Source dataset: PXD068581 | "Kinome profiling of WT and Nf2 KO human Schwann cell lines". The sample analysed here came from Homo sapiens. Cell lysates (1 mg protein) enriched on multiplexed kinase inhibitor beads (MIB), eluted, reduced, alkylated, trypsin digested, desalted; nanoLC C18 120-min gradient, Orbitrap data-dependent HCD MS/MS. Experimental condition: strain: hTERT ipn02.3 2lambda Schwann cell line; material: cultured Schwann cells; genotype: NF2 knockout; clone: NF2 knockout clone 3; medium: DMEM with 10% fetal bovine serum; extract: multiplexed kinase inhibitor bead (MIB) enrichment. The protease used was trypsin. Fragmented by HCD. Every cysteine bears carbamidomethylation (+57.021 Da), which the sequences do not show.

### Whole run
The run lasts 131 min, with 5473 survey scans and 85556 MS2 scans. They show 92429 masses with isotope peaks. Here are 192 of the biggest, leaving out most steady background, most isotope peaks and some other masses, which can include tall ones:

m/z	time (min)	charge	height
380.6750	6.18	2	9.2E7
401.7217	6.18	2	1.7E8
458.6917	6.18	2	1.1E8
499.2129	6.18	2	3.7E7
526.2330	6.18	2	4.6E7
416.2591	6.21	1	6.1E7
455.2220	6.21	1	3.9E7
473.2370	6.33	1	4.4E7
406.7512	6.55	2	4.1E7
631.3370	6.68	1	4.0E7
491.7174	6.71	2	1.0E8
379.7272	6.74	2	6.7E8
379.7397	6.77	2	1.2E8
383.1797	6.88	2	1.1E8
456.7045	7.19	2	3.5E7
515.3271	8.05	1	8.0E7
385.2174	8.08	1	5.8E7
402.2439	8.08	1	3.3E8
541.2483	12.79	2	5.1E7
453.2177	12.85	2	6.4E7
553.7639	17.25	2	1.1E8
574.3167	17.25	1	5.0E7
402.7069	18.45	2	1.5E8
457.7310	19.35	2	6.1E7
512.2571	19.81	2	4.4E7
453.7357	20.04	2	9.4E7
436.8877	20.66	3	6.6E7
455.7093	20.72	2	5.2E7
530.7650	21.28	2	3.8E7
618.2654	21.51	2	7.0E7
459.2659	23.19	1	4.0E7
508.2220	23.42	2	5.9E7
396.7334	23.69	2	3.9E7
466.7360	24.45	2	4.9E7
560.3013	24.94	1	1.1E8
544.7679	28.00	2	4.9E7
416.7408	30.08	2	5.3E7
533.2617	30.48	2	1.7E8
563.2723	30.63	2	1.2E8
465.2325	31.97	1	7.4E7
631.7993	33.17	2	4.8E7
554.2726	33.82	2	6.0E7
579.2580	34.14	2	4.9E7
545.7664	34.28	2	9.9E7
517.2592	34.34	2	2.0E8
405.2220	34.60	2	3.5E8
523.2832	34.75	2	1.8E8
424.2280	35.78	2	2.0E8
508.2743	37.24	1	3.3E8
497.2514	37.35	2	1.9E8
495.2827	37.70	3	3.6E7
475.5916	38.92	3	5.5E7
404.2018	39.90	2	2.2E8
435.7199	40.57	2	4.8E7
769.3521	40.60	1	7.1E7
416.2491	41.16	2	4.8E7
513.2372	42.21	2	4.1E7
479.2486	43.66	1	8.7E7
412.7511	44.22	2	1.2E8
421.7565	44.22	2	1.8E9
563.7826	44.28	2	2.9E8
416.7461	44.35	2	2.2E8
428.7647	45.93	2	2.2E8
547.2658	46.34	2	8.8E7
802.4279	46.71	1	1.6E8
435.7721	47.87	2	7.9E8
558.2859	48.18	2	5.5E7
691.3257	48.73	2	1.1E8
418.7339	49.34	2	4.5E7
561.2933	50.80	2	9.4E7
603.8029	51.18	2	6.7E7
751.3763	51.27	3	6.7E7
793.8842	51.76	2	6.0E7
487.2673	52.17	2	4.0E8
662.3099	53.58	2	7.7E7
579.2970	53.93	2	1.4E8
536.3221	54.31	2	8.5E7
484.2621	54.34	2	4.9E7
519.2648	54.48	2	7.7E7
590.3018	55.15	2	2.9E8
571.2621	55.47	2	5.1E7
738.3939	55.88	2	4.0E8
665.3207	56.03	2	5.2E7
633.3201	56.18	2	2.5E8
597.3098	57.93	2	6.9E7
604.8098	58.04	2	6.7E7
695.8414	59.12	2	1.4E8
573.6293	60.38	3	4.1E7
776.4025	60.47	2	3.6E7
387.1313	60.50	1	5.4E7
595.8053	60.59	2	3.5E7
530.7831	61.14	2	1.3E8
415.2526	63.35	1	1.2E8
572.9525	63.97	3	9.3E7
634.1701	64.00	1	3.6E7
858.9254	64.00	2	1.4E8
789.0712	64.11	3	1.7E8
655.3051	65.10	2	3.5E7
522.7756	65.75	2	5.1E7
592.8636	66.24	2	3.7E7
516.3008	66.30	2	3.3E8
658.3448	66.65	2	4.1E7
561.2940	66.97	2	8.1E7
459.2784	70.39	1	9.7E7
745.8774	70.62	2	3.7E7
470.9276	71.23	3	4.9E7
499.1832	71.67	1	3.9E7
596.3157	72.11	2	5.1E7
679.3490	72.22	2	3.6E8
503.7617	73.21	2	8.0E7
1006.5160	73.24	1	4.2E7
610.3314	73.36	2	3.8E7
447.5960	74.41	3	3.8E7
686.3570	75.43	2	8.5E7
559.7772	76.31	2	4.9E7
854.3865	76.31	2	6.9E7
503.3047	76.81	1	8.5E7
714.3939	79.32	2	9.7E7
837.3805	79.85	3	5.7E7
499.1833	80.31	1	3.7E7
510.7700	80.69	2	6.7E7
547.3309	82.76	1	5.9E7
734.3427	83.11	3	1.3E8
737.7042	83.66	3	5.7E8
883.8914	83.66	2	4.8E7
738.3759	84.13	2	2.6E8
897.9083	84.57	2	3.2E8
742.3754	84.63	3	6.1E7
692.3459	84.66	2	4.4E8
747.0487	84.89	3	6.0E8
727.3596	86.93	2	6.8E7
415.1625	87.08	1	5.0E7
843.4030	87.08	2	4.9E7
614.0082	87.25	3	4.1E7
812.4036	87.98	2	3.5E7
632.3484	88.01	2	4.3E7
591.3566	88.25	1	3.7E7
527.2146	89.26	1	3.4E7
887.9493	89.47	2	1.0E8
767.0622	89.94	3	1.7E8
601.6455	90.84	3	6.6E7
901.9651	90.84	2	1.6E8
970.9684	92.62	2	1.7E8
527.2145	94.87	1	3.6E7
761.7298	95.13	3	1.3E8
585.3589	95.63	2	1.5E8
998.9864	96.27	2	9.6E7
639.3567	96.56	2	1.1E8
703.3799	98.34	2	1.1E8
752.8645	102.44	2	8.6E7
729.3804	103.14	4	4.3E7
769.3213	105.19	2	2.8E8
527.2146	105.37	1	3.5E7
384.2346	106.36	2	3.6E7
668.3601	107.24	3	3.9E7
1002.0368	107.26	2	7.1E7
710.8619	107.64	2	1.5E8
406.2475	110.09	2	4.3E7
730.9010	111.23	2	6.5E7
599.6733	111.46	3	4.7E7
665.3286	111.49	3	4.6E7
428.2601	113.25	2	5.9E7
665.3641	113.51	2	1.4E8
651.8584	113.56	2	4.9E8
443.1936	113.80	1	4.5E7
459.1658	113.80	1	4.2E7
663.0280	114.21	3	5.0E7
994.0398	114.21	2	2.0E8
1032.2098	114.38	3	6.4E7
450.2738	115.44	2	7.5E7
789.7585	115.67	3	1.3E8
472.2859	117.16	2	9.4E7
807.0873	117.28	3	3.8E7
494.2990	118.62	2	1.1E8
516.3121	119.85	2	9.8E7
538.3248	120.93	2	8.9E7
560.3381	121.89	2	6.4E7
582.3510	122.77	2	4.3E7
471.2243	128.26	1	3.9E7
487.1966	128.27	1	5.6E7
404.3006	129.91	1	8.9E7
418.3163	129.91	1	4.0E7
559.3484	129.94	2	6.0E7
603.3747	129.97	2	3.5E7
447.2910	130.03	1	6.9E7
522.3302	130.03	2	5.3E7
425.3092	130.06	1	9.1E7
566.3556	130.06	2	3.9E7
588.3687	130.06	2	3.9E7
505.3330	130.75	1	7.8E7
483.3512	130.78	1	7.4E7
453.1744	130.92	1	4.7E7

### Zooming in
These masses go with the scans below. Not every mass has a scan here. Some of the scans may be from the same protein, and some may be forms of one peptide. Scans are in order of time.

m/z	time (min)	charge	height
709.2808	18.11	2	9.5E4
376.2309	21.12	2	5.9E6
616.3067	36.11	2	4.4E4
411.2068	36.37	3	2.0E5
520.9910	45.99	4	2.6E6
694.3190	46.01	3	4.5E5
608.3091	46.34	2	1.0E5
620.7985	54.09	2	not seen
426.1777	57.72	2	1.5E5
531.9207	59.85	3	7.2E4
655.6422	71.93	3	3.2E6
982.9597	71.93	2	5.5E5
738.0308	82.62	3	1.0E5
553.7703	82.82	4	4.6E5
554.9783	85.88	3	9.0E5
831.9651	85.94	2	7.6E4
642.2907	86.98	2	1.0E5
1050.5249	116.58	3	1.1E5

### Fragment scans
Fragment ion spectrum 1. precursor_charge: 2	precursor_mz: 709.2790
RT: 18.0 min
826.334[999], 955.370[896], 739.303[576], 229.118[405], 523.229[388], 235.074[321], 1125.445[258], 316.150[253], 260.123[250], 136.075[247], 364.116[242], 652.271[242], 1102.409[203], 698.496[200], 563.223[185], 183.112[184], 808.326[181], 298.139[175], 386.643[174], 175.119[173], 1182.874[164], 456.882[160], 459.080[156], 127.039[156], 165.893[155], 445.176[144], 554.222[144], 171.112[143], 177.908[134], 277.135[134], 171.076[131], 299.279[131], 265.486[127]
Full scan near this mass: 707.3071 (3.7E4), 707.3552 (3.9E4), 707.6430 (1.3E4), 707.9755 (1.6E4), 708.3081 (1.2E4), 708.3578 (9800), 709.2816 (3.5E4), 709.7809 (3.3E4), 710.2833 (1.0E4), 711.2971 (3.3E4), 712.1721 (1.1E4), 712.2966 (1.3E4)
Candidate: LDSM(+15.99)ESSETSCR
Confidence: 0.99
Other contenders: n/a
From: 5'-AMP-activated protein kinase subunit beta-2 (PRKAB2, O43741)
Marked peaks: y1 (175.119), y4 (523.229), y5 (652.271), y6 (739.303), y7 (826.334), y8 (955.370), y9 (1102.409), b2 (229.118), b3 (316.150), y7-18 (808.326), y10-64 (1125.445), b3-18 (298.139), b4-18 (445.176), int(SM(+15.99)) (235.074), int(SM(+15.99)E) (364.116)

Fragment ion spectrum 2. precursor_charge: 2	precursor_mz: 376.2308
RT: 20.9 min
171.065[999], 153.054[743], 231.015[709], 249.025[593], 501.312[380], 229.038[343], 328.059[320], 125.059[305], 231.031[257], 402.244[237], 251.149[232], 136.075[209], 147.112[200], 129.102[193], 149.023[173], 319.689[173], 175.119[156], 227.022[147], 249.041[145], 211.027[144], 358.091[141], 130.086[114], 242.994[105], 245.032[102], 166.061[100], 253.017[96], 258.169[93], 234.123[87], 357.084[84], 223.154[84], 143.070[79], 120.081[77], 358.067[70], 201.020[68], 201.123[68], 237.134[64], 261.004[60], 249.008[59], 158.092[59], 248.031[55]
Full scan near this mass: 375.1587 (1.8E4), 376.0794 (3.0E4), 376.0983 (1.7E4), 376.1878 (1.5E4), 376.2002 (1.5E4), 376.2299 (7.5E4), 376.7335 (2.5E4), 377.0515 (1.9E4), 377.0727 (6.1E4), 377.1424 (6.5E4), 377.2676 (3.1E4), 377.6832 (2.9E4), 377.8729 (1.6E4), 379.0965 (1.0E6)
Candidate: LHVLGGR
Confidence: 0.95
Other contenders: n/a
From: Adenosine 5'-monophosphoramidase HINT1 (HINT1, P49773) (or a close relative)
Marked peaks: y1 (175.119), y4 (402.244), y5 (501.312), y6^2 (319.689), b2 (251.149), y1-17 (158.092), a2 (223.154)

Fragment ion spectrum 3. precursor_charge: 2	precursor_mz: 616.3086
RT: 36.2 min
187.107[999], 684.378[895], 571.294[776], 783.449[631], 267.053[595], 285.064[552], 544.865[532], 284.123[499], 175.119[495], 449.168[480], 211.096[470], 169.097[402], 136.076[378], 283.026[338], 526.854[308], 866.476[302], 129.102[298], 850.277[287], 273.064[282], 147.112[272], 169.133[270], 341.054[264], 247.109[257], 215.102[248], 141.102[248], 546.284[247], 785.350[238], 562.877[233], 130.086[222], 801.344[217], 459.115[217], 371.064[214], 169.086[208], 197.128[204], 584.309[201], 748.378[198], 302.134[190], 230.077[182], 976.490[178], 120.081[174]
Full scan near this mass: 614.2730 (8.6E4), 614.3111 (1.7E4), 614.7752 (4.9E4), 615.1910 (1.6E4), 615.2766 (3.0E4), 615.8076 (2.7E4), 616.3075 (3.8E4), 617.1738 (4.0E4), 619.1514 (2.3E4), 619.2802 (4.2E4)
Candidate: DSVM(+15.99)VLSATHR
Confidence: 0.99
Other contenders: n/a
From: 5'-AMP-activated protein kinase subunit beta-2 (PRKAB2, O43741)
Marked peaks: y1 (175.119), y5 (571.294), y6 (684.378), y7 (783.449), b3 (302.134), b4 (449.168), b3-18 (284.123), precursor-64^2 (584.309)

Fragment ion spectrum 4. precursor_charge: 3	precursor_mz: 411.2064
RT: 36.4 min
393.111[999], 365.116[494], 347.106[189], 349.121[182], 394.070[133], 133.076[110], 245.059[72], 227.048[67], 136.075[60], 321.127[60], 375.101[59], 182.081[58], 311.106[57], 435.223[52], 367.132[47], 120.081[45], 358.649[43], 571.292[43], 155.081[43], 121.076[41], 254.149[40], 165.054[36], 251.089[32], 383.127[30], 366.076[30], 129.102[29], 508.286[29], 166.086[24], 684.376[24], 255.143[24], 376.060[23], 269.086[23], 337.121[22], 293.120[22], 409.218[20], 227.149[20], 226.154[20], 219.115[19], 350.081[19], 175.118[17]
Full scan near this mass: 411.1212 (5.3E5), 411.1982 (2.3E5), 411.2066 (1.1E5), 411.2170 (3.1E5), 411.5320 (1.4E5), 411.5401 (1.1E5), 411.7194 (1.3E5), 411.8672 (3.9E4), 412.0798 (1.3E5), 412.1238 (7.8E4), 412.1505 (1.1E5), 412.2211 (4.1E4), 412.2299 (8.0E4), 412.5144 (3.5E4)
The same neutral mass as scan 3, in a different charge state and at about the same time. Recurring here: scan 3's y1, y5 and y6.
Candidate: DSVM(+15.99)VLSATHR
Confidence: 0.90
Other contenders: n/a
From: 5'-AMP-activated protein kinase subunit beta-2 (PRKAB2, O43741)
Marked peaks: y1 (175.118), y5 (571.292), y6 (684.376)

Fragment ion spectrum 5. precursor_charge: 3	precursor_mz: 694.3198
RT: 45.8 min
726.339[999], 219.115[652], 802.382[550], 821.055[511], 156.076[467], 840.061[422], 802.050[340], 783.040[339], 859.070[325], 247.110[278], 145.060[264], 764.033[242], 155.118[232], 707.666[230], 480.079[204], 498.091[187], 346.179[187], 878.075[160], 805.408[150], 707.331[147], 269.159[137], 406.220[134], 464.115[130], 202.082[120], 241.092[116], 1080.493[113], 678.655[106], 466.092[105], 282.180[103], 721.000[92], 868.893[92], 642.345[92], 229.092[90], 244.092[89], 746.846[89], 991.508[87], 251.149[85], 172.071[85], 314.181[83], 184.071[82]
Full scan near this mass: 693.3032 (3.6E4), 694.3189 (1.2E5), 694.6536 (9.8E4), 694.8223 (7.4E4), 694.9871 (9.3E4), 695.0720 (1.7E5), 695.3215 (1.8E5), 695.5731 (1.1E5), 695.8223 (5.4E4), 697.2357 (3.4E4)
Candidate: M(+15.99)VVNEGSDGGQSVYHVHLH
Confidence: 0.99
Other contenders: n/a
From: Adenosine 5'-monophosphoramidase HINT1 (HINT1, P49773)
Marked peaks: y1 (156.076), y2 (269.159), y3 (406.220), y5 (642.345), y6 (805.408), y8 (991.508), y14^2 (746.846), b2 (247.110), b3 (346.179), y2-18 (251.149), b3-64 (282.180), a2 (219.115)

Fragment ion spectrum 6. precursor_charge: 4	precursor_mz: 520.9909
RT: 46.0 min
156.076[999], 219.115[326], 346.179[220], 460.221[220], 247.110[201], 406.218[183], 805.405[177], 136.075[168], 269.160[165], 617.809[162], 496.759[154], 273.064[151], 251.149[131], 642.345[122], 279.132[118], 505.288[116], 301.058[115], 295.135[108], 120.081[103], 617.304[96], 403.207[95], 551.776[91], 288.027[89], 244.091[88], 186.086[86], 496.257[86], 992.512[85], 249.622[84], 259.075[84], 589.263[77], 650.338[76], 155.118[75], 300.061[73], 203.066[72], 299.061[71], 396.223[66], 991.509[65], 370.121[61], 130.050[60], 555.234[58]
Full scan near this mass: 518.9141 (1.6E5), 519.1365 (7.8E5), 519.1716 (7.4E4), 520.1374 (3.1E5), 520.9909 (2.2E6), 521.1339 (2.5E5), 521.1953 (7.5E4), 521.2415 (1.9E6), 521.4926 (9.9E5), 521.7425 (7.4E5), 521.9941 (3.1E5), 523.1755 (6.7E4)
The same neutral mass as scan 5, at another charge and at about the same time. Shared peaks include scan 5's b2, b3, y1, y2, y3, y5, y6 and y8.
Candidate: M(+15.99)VVNEGSDGGQSVYHVHLH
Confidence: 0.99
Other contenders: n/a
From: Adenosine 5'-monophosphoramidase HINT1 (HINT1, P49773)
Marked peaks: y1 (156.076), y2 (269.160), y3 (406.218), y3^3 (136.075), y4 (505.288), y5 (642.345), y6 (805.405), y6^2 (403.207), y8 (991.509), y8^2 (496.257), y11^2 (617.304), b2 (247.110), b3 (346.179), b4 (460.221), b5 (589.263), y2-18 (251.149), y9-17^2 (551.776), b4-64 (396.223), a2 (219.115), int(GQ) (186.086), int(SD) (203.066), int(NE) (244.091)

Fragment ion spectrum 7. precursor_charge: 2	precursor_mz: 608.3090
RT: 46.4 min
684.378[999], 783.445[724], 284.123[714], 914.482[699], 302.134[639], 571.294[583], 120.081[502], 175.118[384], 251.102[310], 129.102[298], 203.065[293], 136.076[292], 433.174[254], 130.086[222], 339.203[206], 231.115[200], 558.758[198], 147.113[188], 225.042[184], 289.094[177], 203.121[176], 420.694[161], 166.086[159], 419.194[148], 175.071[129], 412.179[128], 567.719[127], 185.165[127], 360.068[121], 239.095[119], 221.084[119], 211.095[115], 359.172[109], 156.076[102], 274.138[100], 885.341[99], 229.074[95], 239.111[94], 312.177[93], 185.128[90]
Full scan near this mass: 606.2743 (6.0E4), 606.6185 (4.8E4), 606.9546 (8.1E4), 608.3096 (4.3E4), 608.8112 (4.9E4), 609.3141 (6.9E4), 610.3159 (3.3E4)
Against scan 4, the neutral mass is about 15.99 Da lighter. The peaks in common include scan 4's y1, y5 and y6.
Candidate: DSVMVLSATHR
Confidence: 0.99
Other contenders: n/a
From: 5'-AMP-activated protein kinase subunit beta-2 (PRKAB2, O43741)
Marked peaks: y1 (175.118), y2 (312.177), y5 (571.294), y6 (684.378), y7 (783.445), y8 (914.482), b2 (203.065), b3 (302.134), b4 (433.174), b3-18 (284.123), a2 (175.071), a3 (274.138), int(VM-28) (203.121), int(VM) (231.115), int(TH) (239.111)

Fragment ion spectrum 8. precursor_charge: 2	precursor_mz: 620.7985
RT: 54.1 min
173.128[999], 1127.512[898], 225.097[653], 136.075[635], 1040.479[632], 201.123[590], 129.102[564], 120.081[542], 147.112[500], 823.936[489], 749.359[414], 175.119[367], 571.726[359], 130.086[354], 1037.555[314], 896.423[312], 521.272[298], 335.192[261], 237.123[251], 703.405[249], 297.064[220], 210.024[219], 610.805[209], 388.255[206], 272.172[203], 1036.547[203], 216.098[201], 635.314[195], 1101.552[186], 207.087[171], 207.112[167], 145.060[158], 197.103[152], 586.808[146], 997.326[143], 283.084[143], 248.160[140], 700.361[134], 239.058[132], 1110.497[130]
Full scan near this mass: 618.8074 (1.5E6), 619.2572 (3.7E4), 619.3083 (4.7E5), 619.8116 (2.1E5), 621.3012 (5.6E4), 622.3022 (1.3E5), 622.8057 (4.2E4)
Candidate: ISGSFNNWSTK
Confidence: 0.99
Other contenders: n/a
From: 5'-AMP-activated protein kinase subunit beta-2 (PRKAB2, O43741)
Marked peaks: y1 (147.112), y2 (248.160), y3 (335.192), y4 (521.272), y5 (635.314), y6 (749.359), y7 (896.423), y9 (1040.479), y10 (1127.512), b2 (201.123), y1-18 (129.102), y1-17 (130.086), a2 (173.128), int(SG) (145.060), immonium F (120.081)

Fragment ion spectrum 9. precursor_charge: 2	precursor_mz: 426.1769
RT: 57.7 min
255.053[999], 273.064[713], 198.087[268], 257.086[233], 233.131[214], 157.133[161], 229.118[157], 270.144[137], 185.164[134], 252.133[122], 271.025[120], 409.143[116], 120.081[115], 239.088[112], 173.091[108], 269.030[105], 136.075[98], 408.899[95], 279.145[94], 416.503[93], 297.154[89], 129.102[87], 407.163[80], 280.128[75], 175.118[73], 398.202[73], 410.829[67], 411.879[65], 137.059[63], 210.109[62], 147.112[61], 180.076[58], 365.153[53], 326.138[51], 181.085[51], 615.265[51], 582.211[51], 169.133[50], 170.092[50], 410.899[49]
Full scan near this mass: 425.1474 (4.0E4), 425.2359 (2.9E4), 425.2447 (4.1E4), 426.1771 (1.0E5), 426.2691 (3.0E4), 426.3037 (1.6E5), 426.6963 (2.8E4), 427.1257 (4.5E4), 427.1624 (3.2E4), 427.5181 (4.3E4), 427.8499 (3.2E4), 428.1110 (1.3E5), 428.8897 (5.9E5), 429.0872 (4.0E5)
Candidate: (-17.03)-QM(+15.99)HWPPG
Confidence: 0.90
Other contenders: n/a
From: Adenosine 5'-monophosphoramidase HINT1 (HINT1, P49773)
Marked peaks: y2 (173.091), y3 (270.144), b4 (582.211), y3-18 (252.133), b5-64 (615.265)

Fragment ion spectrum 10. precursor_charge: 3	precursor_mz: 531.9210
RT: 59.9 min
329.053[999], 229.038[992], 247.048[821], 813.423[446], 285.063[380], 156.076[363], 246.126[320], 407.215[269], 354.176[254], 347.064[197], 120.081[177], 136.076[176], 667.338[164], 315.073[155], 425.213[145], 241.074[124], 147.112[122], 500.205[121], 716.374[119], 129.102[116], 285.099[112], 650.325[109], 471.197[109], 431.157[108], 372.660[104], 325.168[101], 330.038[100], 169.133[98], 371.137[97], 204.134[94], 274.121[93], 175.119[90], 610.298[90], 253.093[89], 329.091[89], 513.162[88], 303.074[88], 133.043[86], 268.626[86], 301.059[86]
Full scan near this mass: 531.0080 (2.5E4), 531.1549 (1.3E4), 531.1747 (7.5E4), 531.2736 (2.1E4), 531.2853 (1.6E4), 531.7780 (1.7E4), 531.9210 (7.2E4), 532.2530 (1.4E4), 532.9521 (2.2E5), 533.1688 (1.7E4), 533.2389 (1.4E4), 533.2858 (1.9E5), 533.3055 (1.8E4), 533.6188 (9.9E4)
Candidate: CLAFHDISPQAPTH
Confidence: 0.80
Other contenders: something unlisted (prob. 0.20)
From: Adenosine 5'-monophosphoramidase HINT1 (HINT1, P49773), if the peptide is right
Marked peaks: y1 (156.076), y3 (354.176), y4 (425.213), y6 (650.325), b2 (274.121), b6^2 (372.660), y5-17^2 (268.626), a1 (133.043), a2 (246.126), int(AFHD) (471.197), immonium F (120.081)

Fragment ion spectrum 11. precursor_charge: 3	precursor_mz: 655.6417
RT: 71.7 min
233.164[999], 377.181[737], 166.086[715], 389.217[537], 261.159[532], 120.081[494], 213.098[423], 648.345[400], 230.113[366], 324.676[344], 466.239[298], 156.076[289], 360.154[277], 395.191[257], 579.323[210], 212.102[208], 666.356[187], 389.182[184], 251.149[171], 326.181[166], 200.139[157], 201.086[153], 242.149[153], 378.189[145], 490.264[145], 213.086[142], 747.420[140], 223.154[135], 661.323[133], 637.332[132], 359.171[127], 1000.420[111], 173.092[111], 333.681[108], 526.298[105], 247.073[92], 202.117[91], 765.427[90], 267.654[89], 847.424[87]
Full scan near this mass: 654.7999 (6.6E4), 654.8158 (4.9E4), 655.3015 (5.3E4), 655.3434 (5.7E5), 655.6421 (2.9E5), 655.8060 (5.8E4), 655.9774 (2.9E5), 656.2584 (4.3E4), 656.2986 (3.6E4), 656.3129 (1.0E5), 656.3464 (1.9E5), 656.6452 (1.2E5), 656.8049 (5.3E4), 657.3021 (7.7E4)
Candidate: HISQISVAEDDDESLLGH
Confidence: 0.99
Other contenders: n/a
From: Adenosine 5'-monophosphoramidase HINT1 (HINT1, P49773)
Marked peaks: y1 (156.076), y2 (213.098), y3 (326.181), y5 (526.298), y9 (1000.420), b2 (251.149), b4 (466.239), b5 (579.323), b6 (666.356), b6^2 (333.681), b7 (765.427), y6-18 (637.332), b6-18 (648.345), b6-18^2 (324.676), b7-18 (747.420), a2 (223.154)

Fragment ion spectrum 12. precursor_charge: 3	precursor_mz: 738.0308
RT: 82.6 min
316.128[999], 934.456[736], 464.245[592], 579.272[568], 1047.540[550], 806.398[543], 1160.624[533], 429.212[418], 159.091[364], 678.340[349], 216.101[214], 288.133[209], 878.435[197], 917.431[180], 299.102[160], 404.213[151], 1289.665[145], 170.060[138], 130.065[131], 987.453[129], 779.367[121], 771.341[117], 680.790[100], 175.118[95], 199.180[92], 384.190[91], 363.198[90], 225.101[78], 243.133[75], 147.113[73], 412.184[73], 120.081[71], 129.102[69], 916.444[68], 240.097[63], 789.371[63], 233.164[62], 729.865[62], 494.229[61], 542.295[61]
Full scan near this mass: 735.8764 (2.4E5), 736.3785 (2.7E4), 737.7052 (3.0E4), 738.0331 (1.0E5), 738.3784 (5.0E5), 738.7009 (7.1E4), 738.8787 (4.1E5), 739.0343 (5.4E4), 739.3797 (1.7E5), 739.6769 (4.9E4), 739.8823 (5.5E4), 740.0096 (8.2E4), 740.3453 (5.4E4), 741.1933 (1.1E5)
Candidate: SHNDFVAILDLPEGEHQYK
Confidence: 0.55
Other contenders: something unlisted (prob. 0.45)
From: 5'-AMP-activated protein kinase subunit beta-2 (PRKAB2, O43741), if the peptide is right
Marked peaks: y1 (147.113), y8 (987.453), y8^2 (494.229), b2 (225.101), b7 (771.341), y1-18 (129.102), immonium F (120.081)
Another precursor seems to contribute: WELLQQVDTSTR (2+), giving y1 (175.118), b2 (316.128), y3 (363.198), b3 (429.212), y4 (464.245), b4 (542.295), y5 (579.272), y6 (678.340), y7 (806.398), y8 (934.456), y9 (1047.540), y10 (1160.624), y11 (1289.665)

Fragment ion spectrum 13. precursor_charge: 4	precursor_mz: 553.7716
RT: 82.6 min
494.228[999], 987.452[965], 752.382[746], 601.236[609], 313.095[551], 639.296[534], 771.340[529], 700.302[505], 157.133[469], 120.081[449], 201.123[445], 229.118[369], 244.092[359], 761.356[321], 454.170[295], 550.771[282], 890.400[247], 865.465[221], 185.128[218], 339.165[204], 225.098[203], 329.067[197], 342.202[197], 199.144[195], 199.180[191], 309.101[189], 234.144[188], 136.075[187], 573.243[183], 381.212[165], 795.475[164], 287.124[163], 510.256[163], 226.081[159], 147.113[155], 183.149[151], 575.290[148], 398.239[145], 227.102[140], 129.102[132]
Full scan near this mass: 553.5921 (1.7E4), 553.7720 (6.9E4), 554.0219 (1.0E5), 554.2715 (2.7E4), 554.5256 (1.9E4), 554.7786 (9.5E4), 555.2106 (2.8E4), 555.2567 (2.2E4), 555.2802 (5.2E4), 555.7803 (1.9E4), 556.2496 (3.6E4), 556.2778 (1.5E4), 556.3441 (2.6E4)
Candidate: SHNDFVAILDLPEGEHQYK
Confidence: 0.99
Other contenders: n/a
From: 5'-AMP-activated protein kinase subunit beta-2 (PRKAB2, O43741)
Marked peaks: y1 (147.113), y4 (575.290), y6 (761.356), y7 (890.400), y8 (987.452), y8^2 (494.228), y9^2 (550.771), b2 (225.098), b4 (454.170), b5 (601.236), b6 (700.302), b7 (771.340), y1-18 (129.102), a5 (573.243), int(AI-28) (157.133), int(AI) (185.128), int(LD-28) (201.123), int(PE) (227.102), int(LD) (229.118), int(ILD) (342.202), immonium F (120.081), immonium Y (136.075)

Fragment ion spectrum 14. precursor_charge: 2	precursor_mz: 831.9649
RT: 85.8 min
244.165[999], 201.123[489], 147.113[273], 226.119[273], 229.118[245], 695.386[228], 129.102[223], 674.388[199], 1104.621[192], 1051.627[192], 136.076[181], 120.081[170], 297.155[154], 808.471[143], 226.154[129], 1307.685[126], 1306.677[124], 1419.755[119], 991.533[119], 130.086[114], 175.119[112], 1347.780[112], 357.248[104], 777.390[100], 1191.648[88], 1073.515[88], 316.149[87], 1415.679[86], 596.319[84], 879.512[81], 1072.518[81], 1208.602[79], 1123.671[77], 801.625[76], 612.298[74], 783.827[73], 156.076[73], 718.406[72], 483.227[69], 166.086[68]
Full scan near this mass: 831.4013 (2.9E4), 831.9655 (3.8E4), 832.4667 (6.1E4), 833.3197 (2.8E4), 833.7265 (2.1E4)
Candidate: DISPQAPTHFLVIPK
Confidence: 0.90
Other contenders: n/a
From: Adenosine 5'-monophosphoramidase HINT1 (HINT1, P49773)
Marked peaks: y1 (147.113), y2 (244.165), y3 (357.248), y9 (1051.627), y12 (1347.780), y12^2 (674.388), b2 (229.118), b3 (316.149), b6 (612.298), b12 (1306.677), b13 (1419.755), y1-18 (129.102), y1-17 (130.086), y2-18 (226.154), a2 (201.123), int(PQ) (226.119), int(PQA) (297.155), int(PTHFL) (596.319), int(PTHFLV) (695.386), immonium F (120.081), b12 iso1 (1307.685)

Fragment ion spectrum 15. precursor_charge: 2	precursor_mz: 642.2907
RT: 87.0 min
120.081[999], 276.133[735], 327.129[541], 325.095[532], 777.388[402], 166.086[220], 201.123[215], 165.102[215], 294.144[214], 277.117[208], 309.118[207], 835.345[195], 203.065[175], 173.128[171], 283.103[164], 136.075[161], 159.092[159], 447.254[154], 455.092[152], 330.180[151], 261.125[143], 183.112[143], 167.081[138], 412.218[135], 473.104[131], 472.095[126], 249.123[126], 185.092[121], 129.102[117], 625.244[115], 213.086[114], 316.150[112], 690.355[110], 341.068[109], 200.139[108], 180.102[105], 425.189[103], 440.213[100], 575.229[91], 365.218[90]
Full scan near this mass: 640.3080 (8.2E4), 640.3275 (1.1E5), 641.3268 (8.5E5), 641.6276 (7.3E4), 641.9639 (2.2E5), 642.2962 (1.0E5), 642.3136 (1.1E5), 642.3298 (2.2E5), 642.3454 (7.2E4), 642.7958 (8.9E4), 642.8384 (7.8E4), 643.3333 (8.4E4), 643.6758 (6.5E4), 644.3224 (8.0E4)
Candidate: IM(+15.99)VGSTDDPSVF
Confidence: 0.50
Other contenders: something unlisted (prob. 0.50)
From: 5'-AMP-activated protein kinase subunit beta-2 (PRKAB2, O43741), if the peptide is right
Marked peaks: y1 (166.086), b2 (261.125), b8 (835.345), immonium F (120.081)

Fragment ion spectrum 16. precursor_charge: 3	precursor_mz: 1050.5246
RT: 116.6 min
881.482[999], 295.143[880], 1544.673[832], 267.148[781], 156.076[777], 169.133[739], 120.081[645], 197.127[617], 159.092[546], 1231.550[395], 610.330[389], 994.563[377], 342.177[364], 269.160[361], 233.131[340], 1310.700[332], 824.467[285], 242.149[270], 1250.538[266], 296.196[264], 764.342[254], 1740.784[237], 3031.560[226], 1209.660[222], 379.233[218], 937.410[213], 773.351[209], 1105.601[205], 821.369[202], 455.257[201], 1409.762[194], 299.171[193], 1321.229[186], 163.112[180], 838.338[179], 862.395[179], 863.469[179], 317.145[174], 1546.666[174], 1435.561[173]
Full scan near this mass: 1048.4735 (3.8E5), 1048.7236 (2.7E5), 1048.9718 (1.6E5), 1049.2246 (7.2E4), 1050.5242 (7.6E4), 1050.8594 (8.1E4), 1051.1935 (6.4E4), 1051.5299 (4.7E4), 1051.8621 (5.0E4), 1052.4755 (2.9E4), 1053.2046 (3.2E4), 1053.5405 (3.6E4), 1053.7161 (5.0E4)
Candidate: FFVDGQWVHDPSEPVVTSQLGTINNLIH
Confidence: 0.90
Other contenders: n/a
From: 5'-AMP-activated protein kinase subunit beta-2 (PRKAB2, O43741)
Marked peaks: y1 (156.076), y2 (269.160), y5 (610.330), y7 (824.467), y8 (881.482), y9 (994.563), y11 (1209.660), y12 (1310.700), y13 (1409.762), b2 (295.143), b10 (1231.550), b13 (1544.673), b14^2 (821.369), b15 (1740.784), y8-18 (863.469), y10-17 (1105.601), a2 (267.148), int(PV-28) (169.133), int(PV) (197.127), int(QL) (242.149), int(PVV) (296.196), int(QLG) (299.171), int(TSQ) (317.145), int(INN) (342.177), int(INNL) (455.257), immonium F (120.081), immonium W (159.092)

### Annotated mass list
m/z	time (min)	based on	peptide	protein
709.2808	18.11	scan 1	LDSM(+15.99)ESSETSCR	PRKAB2
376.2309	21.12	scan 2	LHVLGGR	HINT1 (or a close relative)
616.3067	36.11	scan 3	DSVM(+15.99)VLSATHR	PRKAB2
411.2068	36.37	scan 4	DSVM(+15.99)VLSATHR	PRKAB2
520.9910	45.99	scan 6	M(+15.99)VVNEGSDGGQSVYHVHLH	HINT1
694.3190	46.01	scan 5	M(+15.99)VVNEGSDGGQSVYHVHLH	HINT1
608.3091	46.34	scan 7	DSVMVLSATHR	PRKAB2
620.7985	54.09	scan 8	ISGSFNNWSTK	PRKAB2
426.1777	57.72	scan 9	(-17.03)-QM(+15.99)HWPPG	HINT1
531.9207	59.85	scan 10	CLAFHDISPQAPTH (uncertain)	HINT1, if the peptide is right
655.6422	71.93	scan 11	HISQISVAEDDDESLLGH	HINT1
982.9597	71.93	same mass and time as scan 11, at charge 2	HISQISVAEDDDESLLGH	HINT1
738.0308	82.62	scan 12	SHNDFVAILDLPEGEHQYK (uncertain)	PRKAB2, if the peptide is right
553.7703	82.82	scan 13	SHNDFVAILDLPEGEHQYK	PRKAB2
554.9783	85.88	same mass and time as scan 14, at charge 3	DISPQAPTHFLVIPK	HINT1
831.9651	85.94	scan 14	DISPQAPTHFLVIPK	HINT1
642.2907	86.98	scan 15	IM(+15.99)VGSTDDPSVF (only a guess)	PRKAB2, if the peptide is right
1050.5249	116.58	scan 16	FFVDGQWVHDPSEPVVTSQLGTINNLIH	PRKAB2

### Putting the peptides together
- Scans 1, 3, 4, 7, 8, 13 and 16: 5 peptides of 5'-AMP-activated protein kinase subunit beta-2 (PRKAB2, O43741). These scans cover residues 92-102, 108-154, 168-179 and 248-258 of its 272 residues. Scans 12 and 15 may belong here too.
- Scans 2, 5, 6, 9, 11 and 14: 5 peptides of Adenosine 5'-monophosphoramidase HINT1 (HINT1, P49773). These scans cover residues 43-57, 59-76 and 96-126 of its 126 residues. 1 of the peptides could also come from a close relative. Scan 10 may belong here too.